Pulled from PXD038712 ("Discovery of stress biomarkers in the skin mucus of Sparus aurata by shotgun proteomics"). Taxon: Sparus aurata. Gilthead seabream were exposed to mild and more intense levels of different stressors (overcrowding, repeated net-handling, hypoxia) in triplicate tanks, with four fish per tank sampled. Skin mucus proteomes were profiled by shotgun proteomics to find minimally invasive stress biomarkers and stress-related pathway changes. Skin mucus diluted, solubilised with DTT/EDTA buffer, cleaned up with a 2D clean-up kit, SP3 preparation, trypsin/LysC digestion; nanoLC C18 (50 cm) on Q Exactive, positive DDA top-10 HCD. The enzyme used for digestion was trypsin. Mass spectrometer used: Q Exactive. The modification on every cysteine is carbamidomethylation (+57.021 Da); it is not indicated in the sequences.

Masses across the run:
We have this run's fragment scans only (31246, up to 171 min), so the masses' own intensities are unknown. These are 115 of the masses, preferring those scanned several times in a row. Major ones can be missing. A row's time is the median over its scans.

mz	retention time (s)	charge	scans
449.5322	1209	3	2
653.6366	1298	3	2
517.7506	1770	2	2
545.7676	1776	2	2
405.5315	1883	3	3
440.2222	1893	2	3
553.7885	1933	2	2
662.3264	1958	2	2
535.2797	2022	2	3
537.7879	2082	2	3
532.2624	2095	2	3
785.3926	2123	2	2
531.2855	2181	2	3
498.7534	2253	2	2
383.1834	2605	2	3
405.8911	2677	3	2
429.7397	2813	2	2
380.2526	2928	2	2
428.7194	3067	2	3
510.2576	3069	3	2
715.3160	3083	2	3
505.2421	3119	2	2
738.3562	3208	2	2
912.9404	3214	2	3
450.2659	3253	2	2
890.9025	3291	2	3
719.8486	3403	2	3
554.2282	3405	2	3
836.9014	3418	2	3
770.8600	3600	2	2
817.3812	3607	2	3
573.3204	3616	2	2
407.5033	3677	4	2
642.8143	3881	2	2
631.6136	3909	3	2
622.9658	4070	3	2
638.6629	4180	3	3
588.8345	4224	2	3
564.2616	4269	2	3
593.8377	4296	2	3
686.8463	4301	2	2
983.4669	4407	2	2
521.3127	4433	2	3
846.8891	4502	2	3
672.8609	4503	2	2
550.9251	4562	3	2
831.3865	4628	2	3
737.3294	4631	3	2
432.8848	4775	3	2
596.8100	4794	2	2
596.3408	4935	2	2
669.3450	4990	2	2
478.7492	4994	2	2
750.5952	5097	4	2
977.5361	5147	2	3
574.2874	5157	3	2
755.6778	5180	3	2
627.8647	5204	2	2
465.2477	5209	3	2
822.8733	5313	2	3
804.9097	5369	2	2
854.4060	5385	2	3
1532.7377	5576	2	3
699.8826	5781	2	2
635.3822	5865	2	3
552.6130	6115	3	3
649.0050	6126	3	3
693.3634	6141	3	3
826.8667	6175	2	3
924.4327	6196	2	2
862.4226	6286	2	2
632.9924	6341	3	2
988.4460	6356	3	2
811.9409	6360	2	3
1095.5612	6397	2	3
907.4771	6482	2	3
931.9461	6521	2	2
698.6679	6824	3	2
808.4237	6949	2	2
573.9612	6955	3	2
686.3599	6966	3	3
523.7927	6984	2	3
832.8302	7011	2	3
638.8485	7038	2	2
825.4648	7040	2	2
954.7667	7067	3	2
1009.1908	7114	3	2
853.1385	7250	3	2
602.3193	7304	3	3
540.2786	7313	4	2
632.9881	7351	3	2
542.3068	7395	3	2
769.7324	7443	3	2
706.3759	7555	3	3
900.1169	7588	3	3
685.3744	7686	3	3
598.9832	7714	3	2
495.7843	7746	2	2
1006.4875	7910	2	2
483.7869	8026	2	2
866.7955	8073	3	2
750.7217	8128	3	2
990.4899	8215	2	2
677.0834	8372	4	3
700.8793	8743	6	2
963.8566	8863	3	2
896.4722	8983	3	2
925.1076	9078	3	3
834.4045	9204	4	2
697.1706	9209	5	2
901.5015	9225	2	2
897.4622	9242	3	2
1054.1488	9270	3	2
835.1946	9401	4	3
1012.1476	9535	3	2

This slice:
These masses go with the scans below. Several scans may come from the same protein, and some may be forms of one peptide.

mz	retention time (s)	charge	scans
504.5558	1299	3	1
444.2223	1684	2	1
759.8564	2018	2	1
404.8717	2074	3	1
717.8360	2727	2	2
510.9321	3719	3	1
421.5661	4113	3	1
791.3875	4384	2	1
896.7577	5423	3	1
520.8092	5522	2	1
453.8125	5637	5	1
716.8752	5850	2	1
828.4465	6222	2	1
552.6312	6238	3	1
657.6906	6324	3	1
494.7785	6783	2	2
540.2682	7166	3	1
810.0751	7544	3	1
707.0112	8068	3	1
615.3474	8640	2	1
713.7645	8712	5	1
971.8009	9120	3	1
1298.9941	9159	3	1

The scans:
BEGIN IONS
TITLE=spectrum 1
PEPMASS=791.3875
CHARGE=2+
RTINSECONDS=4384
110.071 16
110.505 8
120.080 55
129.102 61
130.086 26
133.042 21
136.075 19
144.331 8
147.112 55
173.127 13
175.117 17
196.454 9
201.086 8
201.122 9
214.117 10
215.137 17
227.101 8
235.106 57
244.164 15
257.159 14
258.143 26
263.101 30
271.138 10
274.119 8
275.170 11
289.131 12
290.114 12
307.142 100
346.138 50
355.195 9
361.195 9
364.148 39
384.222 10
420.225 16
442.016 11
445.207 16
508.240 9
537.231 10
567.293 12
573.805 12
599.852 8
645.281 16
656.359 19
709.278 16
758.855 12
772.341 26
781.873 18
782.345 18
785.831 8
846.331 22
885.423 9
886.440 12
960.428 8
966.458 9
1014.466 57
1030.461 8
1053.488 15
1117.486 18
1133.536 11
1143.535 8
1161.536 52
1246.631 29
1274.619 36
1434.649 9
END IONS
Peak assignments:
120.080 → immonium F
129.102 → y1-H2O
130.086 → y1-NH3
133.042 → immonium C(cam)
147.112 → y1
215.137 → a2
274.119 → int. IC
289.131 → y2-H2O
290.114 → y2-NH3
307.142 → y2
420.225 → y3
567.293 → y4
772.341 → b6
781.873 → precursor-H2O 2+
885.423 → b7
1014.466 → b8
1053.488 → y8
1133.536 → a9
1143.535 → b9-H2O
1161.536 → b9
1246.631 → a10
1274.619 → b10
1434.649 → b11
Candidate peptides:
1. EIEREDIEFICK picked at isotope +1 (confidence 99%)

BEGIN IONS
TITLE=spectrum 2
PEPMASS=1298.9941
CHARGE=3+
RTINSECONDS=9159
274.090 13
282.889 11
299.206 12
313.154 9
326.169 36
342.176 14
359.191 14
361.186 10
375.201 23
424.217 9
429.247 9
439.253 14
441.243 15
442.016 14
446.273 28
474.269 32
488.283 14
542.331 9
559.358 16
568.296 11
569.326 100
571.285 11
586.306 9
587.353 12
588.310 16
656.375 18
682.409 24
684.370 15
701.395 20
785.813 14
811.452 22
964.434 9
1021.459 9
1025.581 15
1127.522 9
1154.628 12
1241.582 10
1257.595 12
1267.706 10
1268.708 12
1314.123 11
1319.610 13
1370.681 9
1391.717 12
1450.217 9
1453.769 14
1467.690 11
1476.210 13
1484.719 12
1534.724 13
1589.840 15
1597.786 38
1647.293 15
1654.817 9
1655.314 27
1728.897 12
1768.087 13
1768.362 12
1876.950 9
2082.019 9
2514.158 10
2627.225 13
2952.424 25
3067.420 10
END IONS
Peak assignments:
326.169 → int. PID
342.176 → int. GGLN
359.191 → y3
361.186 → int. FVGG
439.253 → int. LPID
446.273 → a5
474.269 → b5
559.358 → a6
569.326 → y5
587.353 → b6
682.409 → y6
684.370 → b7-NH3
701.395 → b7
811.452 → y7
1025.581 → y9
1154.628 → y10
1241.582 → b23-NH3 2+
1267.706 → y11
1268.708 → y11 M+1
1453.769 → y13
1597.786 → y28 2+
1654.817 → y29 2+
1655.314 → b30-NH3 2+
1728.897 → y16
1768.362 → y32 2+
Candidate peptides:
1. IFVGGLNPEATEETIREYFGAFGEIETIELPIDPK (confidence 90%)

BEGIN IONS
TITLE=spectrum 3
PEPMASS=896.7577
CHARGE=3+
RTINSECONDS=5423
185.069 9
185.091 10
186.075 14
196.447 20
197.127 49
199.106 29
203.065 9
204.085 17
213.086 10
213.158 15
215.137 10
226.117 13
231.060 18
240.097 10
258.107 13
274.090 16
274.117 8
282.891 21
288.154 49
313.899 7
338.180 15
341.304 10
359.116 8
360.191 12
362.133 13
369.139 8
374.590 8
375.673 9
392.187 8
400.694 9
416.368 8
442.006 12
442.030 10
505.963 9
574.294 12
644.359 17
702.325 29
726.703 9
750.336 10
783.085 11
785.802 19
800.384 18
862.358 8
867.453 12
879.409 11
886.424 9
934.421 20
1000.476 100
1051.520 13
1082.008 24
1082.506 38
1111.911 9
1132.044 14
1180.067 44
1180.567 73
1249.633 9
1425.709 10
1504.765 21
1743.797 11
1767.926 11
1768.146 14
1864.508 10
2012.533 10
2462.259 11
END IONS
Peak assignments:
203.065 → a2
231.060 → b2
338.180 → y2
360.191 → int. PVY
375.673 → y6 2+
702.325 → y13-H2O 2+
750.336 → y6
886.424 → y16 2+
934.421 → y8
1000.476 → y18 2+
1082.008 → y19 2+
1082.506 → y19 2+ M+1
1180.067 → y21 2+
1180.567 → y21 2+ M+1
Candidate peptides:
1. DDVPVYPMPRPSTTPTPSPEGEYR (confidence 90%)

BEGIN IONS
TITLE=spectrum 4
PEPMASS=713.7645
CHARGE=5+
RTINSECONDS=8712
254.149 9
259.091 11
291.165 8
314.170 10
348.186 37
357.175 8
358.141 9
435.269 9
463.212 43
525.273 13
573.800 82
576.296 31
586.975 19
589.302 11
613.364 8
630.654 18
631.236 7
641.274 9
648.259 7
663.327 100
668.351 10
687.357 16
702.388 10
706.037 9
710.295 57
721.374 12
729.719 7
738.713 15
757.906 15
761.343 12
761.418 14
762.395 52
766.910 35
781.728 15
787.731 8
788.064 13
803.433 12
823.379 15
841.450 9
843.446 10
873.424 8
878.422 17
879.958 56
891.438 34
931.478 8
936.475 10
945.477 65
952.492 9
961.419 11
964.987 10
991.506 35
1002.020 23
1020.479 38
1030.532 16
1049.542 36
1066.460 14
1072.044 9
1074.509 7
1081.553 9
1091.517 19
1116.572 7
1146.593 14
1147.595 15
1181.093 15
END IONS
Peak assignments:
254.149 → b3-H2O
259.091 → int. EE
291.165 → y3
314.170 → int. AEL
348.186 → y4
358.141 → int. PEM
435.269 → int. IAHI
463.212 → y5
576.296 → y6
586.975 → b16 3+
630.654 → b17 3+
663.327 → y7
668.351 → b18 3+
687.357 → b19 3+
757.906 → b14-H2O 2+
762.395 → y8
766.910 → b14 2+
787.731 → b22 3+
788.064 → b22 3+ M+1
873.424 → y9-H2O
879.958 → b16 2+
891.438 → y9
936.475 → b17-H2O 2+
945.477 → b17 2+
1002.020 → b18 2+
1020.479 → y10
1030.532 → b19 2+
1072.044 → b20-H2O 2+
1091.517 → y11
1116.572 → b21 2+
1181.093 → b22 2+
Candidate peptides:
1. TLGTKPIAHIDHFTPEMLGTAELAEEVSLDGSGK (confidence 90%)

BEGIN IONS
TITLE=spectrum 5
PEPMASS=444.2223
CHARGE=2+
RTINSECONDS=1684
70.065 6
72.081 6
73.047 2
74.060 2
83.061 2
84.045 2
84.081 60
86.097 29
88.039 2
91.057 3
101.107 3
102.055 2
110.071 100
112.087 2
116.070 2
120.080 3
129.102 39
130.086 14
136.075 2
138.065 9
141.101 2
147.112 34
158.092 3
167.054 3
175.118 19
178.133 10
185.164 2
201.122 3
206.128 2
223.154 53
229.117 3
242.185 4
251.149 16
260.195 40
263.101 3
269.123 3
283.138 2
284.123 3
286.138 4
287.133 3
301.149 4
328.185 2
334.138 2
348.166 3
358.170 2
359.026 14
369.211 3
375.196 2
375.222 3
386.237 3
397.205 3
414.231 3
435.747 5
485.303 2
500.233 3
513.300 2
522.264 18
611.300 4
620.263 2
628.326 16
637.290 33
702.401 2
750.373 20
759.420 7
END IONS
Peak assignments:
84.045 → immonium E-H2O
86.097 → immonium L/I
88.039 → immonium D
102.055 → immonium E
110.071 → immonium H
112.087 → immonium R-NH3
120.080 → immonium F
158.092 → y1-NH3
175.118 → y1
201.122 → int. ID-CO
223.154 → a2
229.117 → int. ID
251.149 → b2
263.101 → int. DF
287.133 → y2-NH3
334.138 → int. DFA
348.166 → b3-H2O
358.170 → y3-NH3
375.196 → y3
522.264 → y4
620.263 → y5-NH3
637.290 → y5
750.373 → y6
Candidate peptides:
1. HIDFAER (confidence 99%)
Looks chimeric with: KGDIVDIK/2 at m/z 444.26, with y1 147.112, y2 260.195, b3 301.149, y3 375.222, b4 414.231, b5 513.300, b6 628.326, y6 702.401, y7 759.420

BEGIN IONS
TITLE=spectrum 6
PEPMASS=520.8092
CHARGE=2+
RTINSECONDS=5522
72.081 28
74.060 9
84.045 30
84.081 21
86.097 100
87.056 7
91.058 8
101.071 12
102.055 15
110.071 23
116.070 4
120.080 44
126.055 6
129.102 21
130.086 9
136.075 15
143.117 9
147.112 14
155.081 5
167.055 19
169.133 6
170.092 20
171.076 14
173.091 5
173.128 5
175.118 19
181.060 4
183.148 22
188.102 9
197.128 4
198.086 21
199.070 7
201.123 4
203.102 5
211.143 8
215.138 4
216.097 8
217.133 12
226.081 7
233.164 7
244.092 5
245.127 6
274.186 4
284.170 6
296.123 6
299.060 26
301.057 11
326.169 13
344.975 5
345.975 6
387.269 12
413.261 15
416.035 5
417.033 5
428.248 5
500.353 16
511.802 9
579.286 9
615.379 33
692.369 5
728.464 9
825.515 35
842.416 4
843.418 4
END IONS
Peak assignments:
72.081 → immonium V
84.045 → immonium Q-NH3
86.097 → immonium L/I
101.071 → a1
175.118 → y1
183.148 → int. PI-CO
188.102 → a2
198.086 → b2-H2O
199.070 → b2-NH3
211.143 → int. PI
216.097 → b2
274.186 → y2
296.123 → b3-NH3
326.169 → int. PID
387.269 → y3
413.261 → y7 2+
500.353 → y4
511.802 → precursor-H2O 2+
615.379 → y5
728.464 → y6
825.515 → y7
Candidate peptides:
1. QSPIDIIVR (confidence 99%)

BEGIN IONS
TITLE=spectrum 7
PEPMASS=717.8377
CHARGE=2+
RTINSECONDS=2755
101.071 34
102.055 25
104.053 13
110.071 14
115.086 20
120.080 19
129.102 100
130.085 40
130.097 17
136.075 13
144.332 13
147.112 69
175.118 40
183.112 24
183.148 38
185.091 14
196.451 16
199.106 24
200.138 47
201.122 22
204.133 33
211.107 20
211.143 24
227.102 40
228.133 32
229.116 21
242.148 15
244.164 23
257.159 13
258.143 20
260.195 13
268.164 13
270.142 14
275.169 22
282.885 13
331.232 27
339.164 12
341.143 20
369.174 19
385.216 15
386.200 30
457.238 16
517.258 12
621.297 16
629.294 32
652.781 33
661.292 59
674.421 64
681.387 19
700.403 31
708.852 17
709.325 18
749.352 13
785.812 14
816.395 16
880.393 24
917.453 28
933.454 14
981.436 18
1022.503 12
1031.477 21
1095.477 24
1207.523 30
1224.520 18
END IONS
Peak assignments:
101.071 → immonium Q
102.055 → immonium E
104.053 → immonium M
129.102 → y1-H2O
130.085 → y1-NH3
147.112 → y1
183.148 → a2
211.143 → b2
257.159 → y2-H2O
258.143 → y2-NH3
275.169 → y2
341.143 → int. PEN
385.216 → y3-H2O
386.200 → y3-NH3
621.297 → y5
629.294 → y11-CH4SO 2+
652.781 → y11-NH3 2+
661.292 → y11 2+
709.325 → precursor-NH3 2+
749.352 → y6
816.395 → y7-CH4SO
880.393 → y7
981.436 → y8
1095.477 → y9
1224.520 → y10
Candidate peptides:
1. LPENTMQAM(ox)QQK (confidence 99%)

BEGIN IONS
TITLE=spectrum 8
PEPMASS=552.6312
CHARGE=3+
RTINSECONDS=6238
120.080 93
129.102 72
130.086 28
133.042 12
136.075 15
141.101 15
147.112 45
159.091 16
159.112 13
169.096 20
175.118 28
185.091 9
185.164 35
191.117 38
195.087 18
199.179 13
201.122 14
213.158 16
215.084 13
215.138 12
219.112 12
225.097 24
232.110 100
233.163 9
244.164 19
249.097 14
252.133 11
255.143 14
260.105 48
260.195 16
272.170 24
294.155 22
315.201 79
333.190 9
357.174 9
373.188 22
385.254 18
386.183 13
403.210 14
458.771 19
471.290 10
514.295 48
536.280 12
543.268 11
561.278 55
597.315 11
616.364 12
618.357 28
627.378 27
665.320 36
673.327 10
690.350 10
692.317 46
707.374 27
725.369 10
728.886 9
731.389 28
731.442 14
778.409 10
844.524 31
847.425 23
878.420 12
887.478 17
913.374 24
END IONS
Peak assignments:
129.102 → y1-H2O
130.086 → y1-NH3
147.112 → y1
185.164 → a2
213.158 → b2
260.195 → y2
597.315 → b6
616.364 → y5
731.389 → y6
887.478 → y8
Candidate peptides:
1. VIDPATATGVDLQDIK (confidence 90%)

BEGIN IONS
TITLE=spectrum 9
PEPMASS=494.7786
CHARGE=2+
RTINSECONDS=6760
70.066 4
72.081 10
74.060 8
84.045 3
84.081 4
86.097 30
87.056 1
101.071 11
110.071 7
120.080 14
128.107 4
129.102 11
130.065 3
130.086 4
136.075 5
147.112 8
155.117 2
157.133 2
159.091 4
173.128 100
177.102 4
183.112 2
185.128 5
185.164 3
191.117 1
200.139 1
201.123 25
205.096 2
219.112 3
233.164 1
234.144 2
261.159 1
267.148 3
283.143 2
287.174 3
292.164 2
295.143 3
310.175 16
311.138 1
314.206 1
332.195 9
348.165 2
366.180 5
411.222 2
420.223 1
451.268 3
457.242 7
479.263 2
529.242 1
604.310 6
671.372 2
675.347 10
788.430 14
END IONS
Peak assignments:
74.060 → immonium T
84.081 → immonium K-NH3
86.097 → immonium L/I
120.080 → immonium F
129.102 → y1-H2O
130.086 → y1-NH3
136.075 → immonium Y
147.112 → y1
177.102 → a2
205.096 → b2
292.164 → y2-H2O
310.175 → y2
411.222 → y3
671.372 → y5
Candidate peptides:
1. GFIFITYK (confidence 98%)

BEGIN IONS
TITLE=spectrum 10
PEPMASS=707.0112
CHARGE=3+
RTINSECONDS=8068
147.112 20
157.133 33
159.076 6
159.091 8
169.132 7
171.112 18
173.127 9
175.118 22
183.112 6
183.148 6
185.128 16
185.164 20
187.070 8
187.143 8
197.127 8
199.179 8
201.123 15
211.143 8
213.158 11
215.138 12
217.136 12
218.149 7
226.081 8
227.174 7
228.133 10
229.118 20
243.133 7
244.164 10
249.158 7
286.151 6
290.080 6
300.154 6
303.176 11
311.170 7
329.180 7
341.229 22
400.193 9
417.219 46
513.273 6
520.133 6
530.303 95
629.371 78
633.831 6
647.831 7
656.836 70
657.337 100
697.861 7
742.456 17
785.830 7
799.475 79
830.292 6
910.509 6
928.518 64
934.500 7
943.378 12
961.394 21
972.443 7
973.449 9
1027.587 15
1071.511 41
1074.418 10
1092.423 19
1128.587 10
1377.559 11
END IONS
Peak assignments:
159.076 → int. GT
171.112 → b2
175.118 → y1
185.164 → int. LV-CO
187.070 → int. EG
187.143 → int. TI-CO
197.127 → int. TI-H2O
201.123 → int. ID-CO
213.158 → int. LV
215.138 → int. TI
228.133 → b3
229.118 → int. ID
286.151 → y2-NH3
290.080 → int. CE
300.154 → int. EGL
303.176 → y2
311.170 → b4-H2O
329.180 → b4
400.193 → y3-NH3
417.219 → y3
513.273 → y4-NH3
520.133 → int. DDCE
530.303 → y4
629.371 → y5
742.456 → y6
799.475 → y7
910.509 → y8-H2O
928.518 → y8
943.378 → b9-H2O
961.394 → b9
1027.587 → y9
1074.418 → b10-H2O
1092.423 → b10
1377.559 → b13
Candidate peptides:
1. LGGTIDDCEMVEGLVLNQR (confidence 99%)

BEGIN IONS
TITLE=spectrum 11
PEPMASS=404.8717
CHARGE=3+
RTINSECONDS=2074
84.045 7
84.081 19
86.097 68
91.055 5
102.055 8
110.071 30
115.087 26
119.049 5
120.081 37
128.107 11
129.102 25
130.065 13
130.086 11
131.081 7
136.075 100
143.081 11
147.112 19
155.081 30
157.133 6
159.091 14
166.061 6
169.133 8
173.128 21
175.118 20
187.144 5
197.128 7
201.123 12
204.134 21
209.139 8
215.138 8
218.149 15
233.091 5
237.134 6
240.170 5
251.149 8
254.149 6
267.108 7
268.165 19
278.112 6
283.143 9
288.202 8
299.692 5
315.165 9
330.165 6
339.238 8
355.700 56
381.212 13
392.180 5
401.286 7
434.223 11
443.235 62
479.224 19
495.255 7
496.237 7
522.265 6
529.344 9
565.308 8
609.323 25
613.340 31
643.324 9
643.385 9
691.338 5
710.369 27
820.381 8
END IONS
Peak assignments:
84.045 → immonium E-H2O
84.081 → immonium K-NH3
86.097 → immonium L/I
102.055 → immonium E
110.071 → immonium H
115.087 → a2
129.102 → y1-H2O
130.086 → y1-NH3
143.081 → b2
147.112 → y1
159.091 → immonium W
204.134 → y2
315.165 → y3-H2O
434.223 → y4
479.224 → y8 2+
496.237 → b9-H2O 2+
522.265 → b5
691.338 → y6
820.381 → y7
Candidate peptides:
1. AAIHEAWTEGK (confidence 99%)

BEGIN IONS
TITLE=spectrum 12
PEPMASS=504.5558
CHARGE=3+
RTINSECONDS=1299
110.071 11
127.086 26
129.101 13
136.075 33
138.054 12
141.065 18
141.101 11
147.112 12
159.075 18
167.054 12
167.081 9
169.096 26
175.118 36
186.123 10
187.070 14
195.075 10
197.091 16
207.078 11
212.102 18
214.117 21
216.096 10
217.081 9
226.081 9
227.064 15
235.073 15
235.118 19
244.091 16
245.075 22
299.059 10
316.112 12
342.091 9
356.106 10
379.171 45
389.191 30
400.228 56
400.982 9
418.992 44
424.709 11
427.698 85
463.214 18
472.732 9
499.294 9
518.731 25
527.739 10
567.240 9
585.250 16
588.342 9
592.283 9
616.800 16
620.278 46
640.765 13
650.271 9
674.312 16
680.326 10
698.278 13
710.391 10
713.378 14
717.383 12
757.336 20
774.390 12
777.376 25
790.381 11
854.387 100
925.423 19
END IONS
Peak assignments:
110.071 → immonium H
141.101 → int. AP-CO
169.096 → int. AP
175.118 → y1
186.123 → a2
197.091 → b2-NH3
214.117 → b2
216.096 → int. NE-CO
217.081 → int. ED-CO
226.081 → int. NE-H2O
227.064 → int. ED-H2O
235.118 → int. PH
244.091 → int. NE
245.075 → int. ED
316.112 → int. DEA
379.171 → y6 2+
427.698 → y7 2+
463.214 → y8 2+
518.731 → y9-H2O 2+
527.739 → y9 2+
585.250 → y10 2+
620.278 → y5
640.765 → y11-H2O 2+
698.278 → y12-NH3 2+
757.336 → y6
854.387 → y7
925.423 → y8
Candidate peptides:
1. VNEDEAPHDCAVR (confidence 99%)

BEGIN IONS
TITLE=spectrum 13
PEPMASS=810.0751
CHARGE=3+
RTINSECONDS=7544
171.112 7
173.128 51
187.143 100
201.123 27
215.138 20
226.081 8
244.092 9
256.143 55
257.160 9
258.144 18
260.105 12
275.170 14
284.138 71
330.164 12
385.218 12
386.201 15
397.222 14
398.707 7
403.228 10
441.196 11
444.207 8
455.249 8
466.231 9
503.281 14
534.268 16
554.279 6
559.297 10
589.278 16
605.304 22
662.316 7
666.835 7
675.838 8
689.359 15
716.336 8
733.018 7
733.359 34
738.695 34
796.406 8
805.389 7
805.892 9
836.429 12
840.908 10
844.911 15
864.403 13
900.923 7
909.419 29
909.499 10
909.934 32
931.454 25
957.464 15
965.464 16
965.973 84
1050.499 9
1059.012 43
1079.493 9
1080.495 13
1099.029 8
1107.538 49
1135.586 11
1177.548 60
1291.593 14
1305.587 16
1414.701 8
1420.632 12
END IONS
Peak assignments:
187.143 → a2
215.138 → b2
226.081 → int. EN-H2O
244.092 → int. EN
256.143 → int. PW-CO
257.160 → y2-H2O
258.144 → y2-NH3
260.105 → int. MQ
275.170 → y2
284.138 → int. PW
385.218 → y3-H2O
386.201 → y3-NH3
397.222 → int. IPW
403.228 → y3
534.268 → y4
605.304 → y5
716.336 → y6-NH3
733.359 → y6
738.695 → y18 3+
796.406 → int. PWLENR
836.429 → b7-H2O
844.911 → y14 2+
864.403 → y7
900.923 → y15-NH3 2+
957.464 → y16-NH3 2+
965.973 → y16 2+
1050.499 → y17-NH3 2+
1059.012 → y17 2+
1079.493 → y9
1099.029 → y18-NH3 2+
1107.538 → y18 2+
1305.587 → y11
Candidate peptides:
1. TIPWLENRLPENTMQAMQQK (confidence 99%)

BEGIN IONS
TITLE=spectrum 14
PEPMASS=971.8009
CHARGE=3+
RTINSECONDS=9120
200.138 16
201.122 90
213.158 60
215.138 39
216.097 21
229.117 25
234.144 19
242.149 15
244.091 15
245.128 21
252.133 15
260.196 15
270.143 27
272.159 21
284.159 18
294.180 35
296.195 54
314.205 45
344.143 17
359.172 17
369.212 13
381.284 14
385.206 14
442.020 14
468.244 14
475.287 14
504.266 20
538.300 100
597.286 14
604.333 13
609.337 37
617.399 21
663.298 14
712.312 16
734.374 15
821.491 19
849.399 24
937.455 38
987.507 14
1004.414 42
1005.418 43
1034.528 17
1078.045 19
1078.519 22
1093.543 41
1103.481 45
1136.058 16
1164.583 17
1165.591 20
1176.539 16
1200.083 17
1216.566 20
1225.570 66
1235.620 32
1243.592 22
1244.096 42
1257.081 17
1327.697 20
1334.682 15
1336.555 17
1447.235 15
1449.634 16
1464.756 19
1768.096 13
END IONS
Peak assignments:
201.122 → a2
229.117 → b2
260.196 → y2
344.143 → b3
359.172 → y6-NH3 2+
504.266 → y4
734.374 → y6
849.399 → y7
1176.539 → b11
1225.570 → y10
Candidate peptides:
1. DLDPSSLYDGLIENGVFTQDMVDEIK (confidence 90%)
Looks chimeric with: APTVWGALHGLETFSQLVYEDEYGTK/3 at m/z 971.15, with b3 270.143, b4 369.212, y4 468.244, y5 597.286, y6 712.312, y8 1004.414, y9 1103.481, y10 1216.566

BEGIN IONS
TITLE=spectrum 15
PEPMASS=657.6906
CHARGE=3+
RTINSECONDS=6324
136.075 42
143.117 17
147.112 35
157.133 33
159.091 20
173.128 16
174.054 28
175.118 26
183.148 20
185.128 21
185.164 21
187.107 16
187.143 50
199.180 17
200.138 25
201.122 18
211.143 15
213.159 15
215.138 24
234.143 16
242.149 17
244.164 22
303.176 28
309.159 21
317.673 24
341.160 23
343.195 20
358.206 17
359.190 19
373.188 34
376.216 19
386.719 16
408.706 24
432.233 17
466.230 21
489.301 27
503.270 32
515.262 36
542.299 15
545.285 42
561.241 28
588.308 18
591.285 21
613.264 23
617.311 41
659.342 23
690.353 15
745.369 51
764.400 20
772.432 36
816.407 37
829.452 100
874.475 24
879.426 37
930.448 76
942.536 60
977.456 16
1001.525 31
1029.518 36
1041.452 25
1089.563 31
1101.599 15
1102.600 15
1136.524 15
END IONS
Peak assignments:
147.112 → y1
159.091 → immonium W
185.164 → int. VI-CO
213.159 → int. VI
242.149 → int. IQ
309.159 → b5 2+
341.160 → int. GPW
343.195 → int. IQT
358.206 → y3-H2O
359.190 → y3-NH3
373.188 → b6 2+
376.216 → y3
386.719 → y6 2+
408.706 → b7 2+
432.233 → b3
489.301 → y4
503.270 → b4
515.262 → b9 2+
617.311 → b5
745.369 → b6
772.432 → y6
816.407 → b7
829.452 → y7
930.448 → b8
942.536 → y8
1001.525 → a9
1029.518 → b9
Candidate peptides:
1. RQFANQANVIGPWIQTK (confidence 99%)

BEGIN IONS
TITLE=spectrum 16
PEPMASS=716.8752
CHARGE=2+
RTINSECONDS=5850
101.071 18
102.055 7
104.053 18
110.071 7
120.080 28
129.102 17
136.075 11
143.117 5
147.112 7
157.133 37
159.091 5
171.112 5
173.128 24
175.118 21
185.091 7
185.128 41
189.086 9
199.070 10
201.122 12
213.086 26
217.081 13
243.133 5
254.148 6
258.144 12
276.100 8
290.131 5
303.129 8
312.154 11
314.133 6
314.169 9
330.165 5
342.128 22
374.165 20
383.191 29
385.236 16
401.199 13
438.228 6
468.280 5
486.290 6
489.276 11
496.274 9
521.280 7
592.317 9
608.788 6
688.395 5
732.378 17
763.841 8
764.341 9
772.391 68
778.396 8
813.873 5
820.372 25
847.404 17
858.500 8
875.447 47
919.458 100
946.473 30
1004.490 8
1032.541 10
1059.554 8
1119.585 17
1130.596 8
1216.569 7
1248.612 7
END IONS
Peak assignments:
101.071 → immonium Q
102.055 → immonium E
120.080 → immonium F
157.133 → a2
173.128 → int. SI-CO
175.118 → y1
185.128 → b2
201.122 → int. SI
243.133 → int. LE
312.154 → int. LES-H2O
314.169 → b3
330.165 → int. LES
383.191 → b4-H2O
401.199 → b4
489.276 → y4
496.274 → b5-H2O
772.391 → y7
919.458 → y8
1032.541 → y9
1248.612 → y11
Candidate peptides:
1. ALESIFGPESVQR (confidence 99%)
Looks chimeric with: DTPDEPWAFQAR/2 at m/z 716.83, with b2 217.081, b3 314.133, y4 521.280, y5 592.317, y6 778.396, y7 875.447, y8 1004.490, y10 1216.569

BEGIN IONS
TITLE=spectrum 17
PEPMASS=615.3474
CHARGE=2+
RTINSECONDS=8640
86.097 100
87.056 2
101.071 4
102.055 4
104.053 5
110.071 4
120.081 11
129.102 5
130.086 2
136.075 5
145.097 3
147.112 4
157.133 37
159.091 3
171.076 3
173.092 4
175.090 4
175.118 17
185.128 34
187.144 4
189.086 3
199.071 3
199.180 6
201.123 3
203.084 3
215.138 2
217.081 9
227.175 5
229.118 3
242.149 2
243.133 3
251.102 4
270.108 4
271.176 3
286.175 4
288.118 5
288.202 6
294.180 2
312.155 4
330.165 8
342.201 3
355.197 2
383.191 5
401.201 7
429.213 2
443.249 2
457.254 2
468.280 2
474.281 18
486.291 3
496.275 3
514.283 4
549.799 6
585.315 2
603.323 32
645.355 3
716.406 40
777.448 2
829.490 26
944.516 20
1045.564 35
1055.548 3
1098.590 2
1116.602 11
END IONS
Peak assignments:
86.097 → immonium L/I
102.055 → immonium E
145.097 → int. AT-CO
157.133 → a2
159.091 → immonium W
173.092 → int. AT
175.118 → y1
185.128 → b2
189.086 → int. TD-CO
199.071 → int. TD-H2O
199.180 → int. LL-CO
201.123 → int. DL-CO
215.138 → int. LE-CO
217.081 → int. TD
227.175 → int. LL
229.118 → int. DL
243.133 → int. LE
270.108 → int. ATD-H2O
271.176 → y2-NH3
286.175 → b3
288.118 → int. ATD
288.202 → y2
312.155 → int. TDL-H2O
330.165 → int. TDL
342.201 → int. DLL
383.191 → b4-H2O
401.201 → b4
429.213 → int. LEW
443.249 → int. TDLL
457.254 → y3-NH3
474.281 → y3
486.291 → a5
496.275 → b5-H2O
514.283 → b5
549.799 → y9-H2O 2+
585.315 → y4-H2O
603.323 → y4
716.406 → y5
829.490 → y6
944.516 → y7
1045.564 → y8
1098.590 → y9-H2O
1116.602 → y9
Candidate peptides:
1. LATDLLEWIR (confidence 99%)

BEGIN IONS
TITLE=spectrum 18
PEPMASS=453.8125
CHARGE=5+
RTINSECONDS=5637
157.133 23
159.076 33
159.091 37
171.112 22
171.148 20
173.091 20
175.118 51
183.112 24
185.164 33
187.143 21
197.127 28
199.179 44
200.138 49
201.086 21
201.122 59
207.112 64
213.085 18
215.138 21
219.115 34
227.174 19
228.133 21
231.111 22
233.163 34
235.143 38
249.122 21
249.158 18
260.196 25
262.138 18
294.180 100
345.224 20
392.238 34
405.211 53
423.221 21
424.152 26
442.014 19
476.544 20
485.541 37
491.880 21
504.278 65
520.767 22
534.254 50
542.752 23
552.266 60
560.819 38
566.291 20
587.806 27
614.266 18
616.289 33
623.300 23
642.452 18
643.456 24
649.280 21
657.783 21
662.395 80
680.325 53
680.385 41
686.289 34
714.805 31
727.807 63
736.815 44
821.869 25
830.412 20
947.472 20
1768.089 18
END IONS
Peak assignments:
159.076 → b2
294.180 → y2
405.211 → y3-H2O
423.221 → y3
534.254 → y4-H2O
552.266 → y4
614.266 → b10 2+
623.300 → y5
657.783 → b11 2+
680.325 → y6
686.289 → b12 2+
727.807 → b13-H2O 2+
736.815 → b13 2+
821.869 → b15 2+
Candidate peptides:
1. ASFNHFDRDHSGTLGAEEFK (confidence 99%)

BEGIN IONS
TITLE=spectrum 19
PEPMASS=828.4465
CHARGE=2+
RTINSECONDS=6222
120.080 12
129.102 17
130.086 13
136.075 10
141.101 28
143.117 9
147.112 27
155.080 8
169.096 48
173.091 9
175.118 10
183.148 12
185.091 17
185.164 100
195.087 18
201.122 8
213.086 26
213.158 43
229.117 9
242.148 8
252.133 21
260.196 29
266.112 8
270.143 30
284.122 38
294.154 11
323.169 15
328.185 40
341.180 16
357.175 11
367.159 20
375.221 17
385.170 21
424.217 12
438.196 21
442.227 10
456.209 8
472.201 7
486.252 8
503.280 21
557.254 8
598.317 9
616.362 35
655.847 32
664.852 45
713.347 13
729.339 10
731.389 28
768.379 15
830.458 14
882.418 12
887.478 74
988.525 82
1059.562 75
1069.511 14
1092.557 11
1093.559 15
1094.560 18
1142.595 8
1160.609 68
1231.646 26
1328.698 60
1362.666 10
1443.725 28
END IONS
The same neutral mass as scan 8, at another charge and at about the same time. Shared peaks include that scan's b2, y1, y2, y5, y6 and y8.
Peak assignments:
129.102 → y1-H2O
130.086 → y1-NH3
141.101 → int. PA-CO
147.112 → y1
155.080 → int. AT-H2O
169.096 → int. PA
173.091 → int. AT
185.091 → int. DP-CO
185.164 → a2
201.122 → int. ID-CO
213.086 → int. DP
213.158 → b2
229.117 → int. ID
242.148 → int. LQ
252.133 → int. PAT-H2O
260.196 → y2
270.143 → int. PAT
284.122 → int. DPA
328.185 → b3
341.180 → int. PATA
357.175 → int. DLQ
375.221 → y3
385.170 → int. DPAT
442.227 → int. PATAT
472.201 → int. DLQD
486.252 → y4-NH3
503.280 → y4
616.362 → y5
655.847 → y13-H2O 2+
664.852 → y13 2+
731.389 → y6
830.458 → y7
887.478 → y8
988.525 → y9
1059.562 → y10
1142.595 → y11-H2O
1160.609 → y11
1231.646 → y12
1328.698 → y13
1443.725 → y14
Candidate peptides:
1. VIDPATATGVDLQDIK (confidence 99%)

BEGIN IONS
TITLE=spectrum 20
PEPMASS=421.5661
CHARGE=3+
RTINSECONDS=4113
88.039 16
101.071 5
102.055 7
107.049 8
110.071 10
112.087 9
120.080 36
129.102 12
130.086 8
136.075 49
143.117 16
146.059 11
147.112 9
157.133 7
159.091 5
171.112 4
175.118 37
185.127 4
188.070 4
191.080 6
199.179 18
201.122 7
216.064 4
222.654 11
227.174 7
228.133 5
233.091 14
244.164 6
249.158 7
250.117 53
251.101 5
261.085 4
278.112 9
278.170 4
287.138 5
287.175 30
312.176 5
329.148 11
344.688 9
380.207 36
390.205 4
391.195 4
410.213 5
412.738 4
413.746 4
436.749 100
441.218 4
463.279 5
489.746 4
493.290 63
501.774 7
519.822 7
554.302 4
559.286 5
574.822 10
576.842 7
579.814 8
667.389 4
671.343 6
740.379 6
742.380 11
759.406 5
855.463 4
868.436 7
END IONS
Peak assignments:
88.039 → immonium D
102.055 → immonium E
112.087 → immonium R-NH3
136.075 → immonium Y
157.133 → int. LA-CO
175.118 → y1
185.127 → int. LA
199.179 → int. IL-CO
222.654 → y3 2+
227.174 → int. IL
250.117 → a2
261.085 → b2-NH3
278.112 → b2
278.170 → y4-H2O 2+
287.175 → y4 2+
344.688 → y5 2+
380.207 → y6 2+
391.195 → b3
436.749 → y7 2+
493.290 → y8 2+
574.822 → y9 2+
671.343 → y5-NH3
742.380 → y6-NH3
759.406 → y6
855.463 → y7-NH3
Candidate peptides:
1. NYILADELRR (confidence 99%)
Looks chimeric with: AVVQQWLEHR/3 at m/z 422.56, with b2 171.112, y2 312.176, y3 441.218, y4 554.302, y5 740.379, y6 868.436

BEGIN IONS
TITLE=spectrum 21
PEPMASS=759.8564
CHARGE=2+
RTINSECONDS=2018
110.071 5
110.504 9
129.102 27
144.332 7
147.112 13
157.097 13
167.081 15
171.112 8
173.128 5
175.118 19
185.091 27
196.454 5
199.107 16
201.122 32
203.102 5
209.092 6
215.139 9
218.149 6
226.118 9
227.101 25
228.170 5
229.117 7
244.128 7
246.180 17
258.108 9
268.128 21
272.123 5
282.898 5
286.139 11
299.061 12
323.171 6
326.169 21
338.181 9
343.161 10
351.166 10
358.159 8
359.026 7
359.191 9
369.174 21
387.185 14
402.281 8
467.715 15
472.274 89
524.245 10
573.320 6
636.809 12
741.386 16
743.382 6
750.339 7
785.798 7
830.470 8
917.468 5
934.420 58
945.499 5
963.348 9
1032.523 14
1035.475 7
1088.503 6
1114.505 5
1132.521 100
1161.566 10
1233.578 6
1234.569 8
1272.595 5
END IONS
Relative to scan 3, this peptide measures about 1169.55 Da lighter. Shared peaks include that scan's y2, y6 and y8.
Peak assignments:
157.097 → a2
167.081 → b2-H2O
175.118 → y1
185.091 → b2
268.128 → b3-H2O
286.139 → b3
338.181 → y2
359.191 → a4
369.174 → b4-H2O
387.185 → b4
467.715 → y8 2+
524.245 → y4
750.339 → y6
934.420 → y8
1035.475 → y9
1114.505 → y10-H2O
1132.521 → y10
1233.578 → y11
Candidate peptides:
1. PSTTPTPSPEGEYR (confidence 99%)

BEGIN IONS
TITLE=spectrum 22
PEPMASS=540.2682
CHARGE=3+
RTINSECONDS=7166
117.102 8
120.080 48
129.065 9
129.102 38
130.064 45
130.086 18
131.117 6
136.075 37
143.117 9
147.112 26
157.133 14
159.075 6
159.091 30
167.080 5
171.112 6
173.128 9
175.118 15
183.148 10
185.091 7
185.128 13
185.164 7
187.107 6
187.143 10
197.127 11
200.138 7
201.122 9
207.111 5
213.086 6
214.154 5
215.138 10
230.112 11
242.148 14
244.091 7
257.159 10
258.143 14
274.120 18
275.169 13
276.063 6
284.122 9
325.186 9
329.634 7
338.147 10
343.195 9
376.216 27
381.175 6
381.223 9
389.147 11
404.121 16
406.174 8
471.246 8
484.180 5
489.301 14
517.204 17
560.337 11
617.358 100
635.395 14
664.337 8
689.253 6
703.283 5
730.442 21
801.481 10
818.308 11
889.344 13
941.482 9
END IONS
Peak assignments:
129.065 → int. GA
129.102 → y1-H2O
130.086 → y1-NH3
143.117 → int. LG-CO
147.112 → y1
157.133 → int. AL-CO
159.091 → immonium W
171.112 → int. LG
185.128 → int. AL
187.143 → int. LT-CO
197.127 → int. LT-H2O
215.138 → int. LT
230.112 → int. TQ
242.148 → int. ALG
244.091 → int. DQ
257.159 → y2-H2O
258.143 → y2-NH3
274.120 → b2
275.169 → y2
276.063 → int. CD
325.186 → int. LTQ-H2O
343.195 → int. LTQ
376.216 → y3
389.147 → b3
404.121 → int. CDQ
489.301 → y4
517.204 → b4
560.337 → y5
617.358 → y6
664.337 → y12-H2O 2+
703.283 → b5
730.442 → y7
801.481 → y8
818.308 → b6
889.344 → b7
Candidate peptides:
1. ICDQWDALGALTQK (confidence 99%)

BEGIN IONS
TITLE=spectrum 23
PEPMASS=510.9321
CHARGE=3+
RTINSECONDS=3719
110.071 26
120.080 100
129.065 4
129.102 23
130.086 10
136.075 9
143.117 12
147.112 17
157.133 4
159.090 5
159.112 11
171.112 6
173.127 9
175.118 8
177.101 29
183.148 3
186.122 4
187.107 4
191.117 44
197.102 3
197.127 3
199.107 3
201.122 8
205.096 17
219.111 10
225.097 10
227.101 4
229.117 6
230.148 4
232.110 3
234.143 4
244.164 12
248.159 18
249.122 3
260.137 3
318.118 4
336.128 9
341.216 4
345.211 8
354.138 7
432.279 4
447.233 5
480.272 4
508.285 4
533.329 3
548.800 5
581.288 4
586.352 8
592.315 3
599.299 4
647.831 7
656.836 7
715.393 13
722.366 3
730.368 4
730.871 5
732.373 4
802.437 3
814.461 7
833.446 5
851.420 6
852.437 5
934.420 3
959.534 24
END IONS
Peak assignments:
110.071 → immonium H
120.080 → immonium F
129.102 → y1-H2O
130.086 → y1-NH3
147.112 → y1
173.127 → int. SL-CO
191.117 → a2
197.102 → int. SH-CO
199.107 → int. PE-CO
201.122 → int. SL
219.111 → b2
225.097 → int. SH
227.101 → int. PE
230.148 → y2-H2O
248.159 → y2
336.128 → int. ESH-H2O
354.138 → int. ESH
432.279 → y4
480.272 → y9 2+
533.329 → y5
548.800 → y10 2+
592.315 → y11 2+
599.299 → int. PESLTA
647.831 → y12-H2O 2+
656.836 → y12 2+
730.368 → y13 2+
730.871 → y13 2+ M+1
959.534 → y9
Candidate peptides:
1. AFESHPESLTAITK (confidence 99%)
Looks chimeric with: GFVEIQTPK/2 at m/z 509.78, with b2 205.096, y2 244.164, y3 345.211, y5 586.352, y6 715.393, y7 814.461

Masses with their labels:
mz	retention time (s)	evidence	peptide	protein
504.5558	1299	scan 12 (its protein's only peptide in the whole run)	VNEDEAPHDCAVR	DCP2 (rests on one peptide)
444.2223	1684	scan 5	HIDFAER	RPL8
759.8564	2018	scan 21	PSTTPTPSPEGEYR	CASP9
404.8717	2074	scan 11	AAIHEAWTEGK	ACTN1
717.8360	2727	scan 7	LPENTMQAM(ox)QQK	ACTN1
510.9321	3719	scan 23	AFESHPESLTAITK	Uncharacterized LOC115588455 (A0A671TVD5)
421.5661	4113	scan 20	NYILADELRR	ACTN1
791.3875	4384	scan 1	EIEREDIEFICK picked at isotope +1	CCT4
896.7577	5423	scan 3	DDVPVYPMPRPSTTPTPSPEGEYR	CASP9
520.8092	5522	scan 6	QSPIDIIVR	CA5B
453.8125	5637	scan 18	ASFNHFDRDHSGTLGAEEFK	ACTN1
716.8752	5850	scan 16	ALESIFGPESVQR	Uncharacterized LOC115588455 (A0A671TVD5)
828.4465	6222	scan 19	VIDPATATGVDLQDIK	CCT4
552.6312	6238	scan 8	VIDPATATGVDLQDIK	CCT4
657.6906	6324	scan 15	RQFANQANVIGPWIQTK	ACTN1
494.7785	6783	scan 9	GFIFITYK	HNRNPAB
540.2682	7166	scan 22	ICDQWDALGALTQK	ACTN1
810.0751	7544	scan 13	TIPWLENRLPENTMQAMQQK	ACTN1
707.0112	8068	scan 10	LGGTIDDCEMVEGLVLNQR	CCT4
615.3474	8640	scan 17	LATDLLEWIR	ACTN1
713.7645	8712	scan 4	TLGTKPIAHIDHFTPEMLGTAELAEEVSLDGSGK	CCT4
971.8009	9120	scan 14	DLDPSSLYDGLIENGVFTQDMVDEIK	CASP9
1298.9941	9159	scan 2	IFVGGLNPEATEETIREYFGAFGEIETIELPIDPK	HNRNPAB

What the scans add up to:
- Scans 1, 4, 8, 10 and 19: 4 peptides of T-complex protein 1 subunit delta (CCT4, A0A671TEU4). These scans cover residues 196-211, 216-234 and 329-374 of its 541 residues.
- Scans 2 and 9: 2 peptides of Heterogeneous nuclear ribonucleoprotein A/B (HNRNPAB, A0A671VL58). These scans cover residues 154-188 and 194-201 of its 331 residues.
- Scans 3, 14 and 21: 3 peptides of Caspase 9, apoptosis-related cysteine peptidase (CASP9, A0A671TZI4). These scans cover residues 19-44 and 126-149 of its 434 residues.
- Scans 7, 11, 13, 15, 17, 18, 20 and 22: 8 peptides of Actinin, alpha 1 (ACTN1, A0A671YEA6). These scans cover residues 282-291, 293-312, 403-413, 479-492, 633-649, 753-772 and 863-872 of its 914 residues.
- Scans 16 and 23: 2 peptides of Uncharacterized LOC115588455 (LOC115588455, A0A671TVD5). These scans cover residues 421-434 and 503-515 of its 977 residues.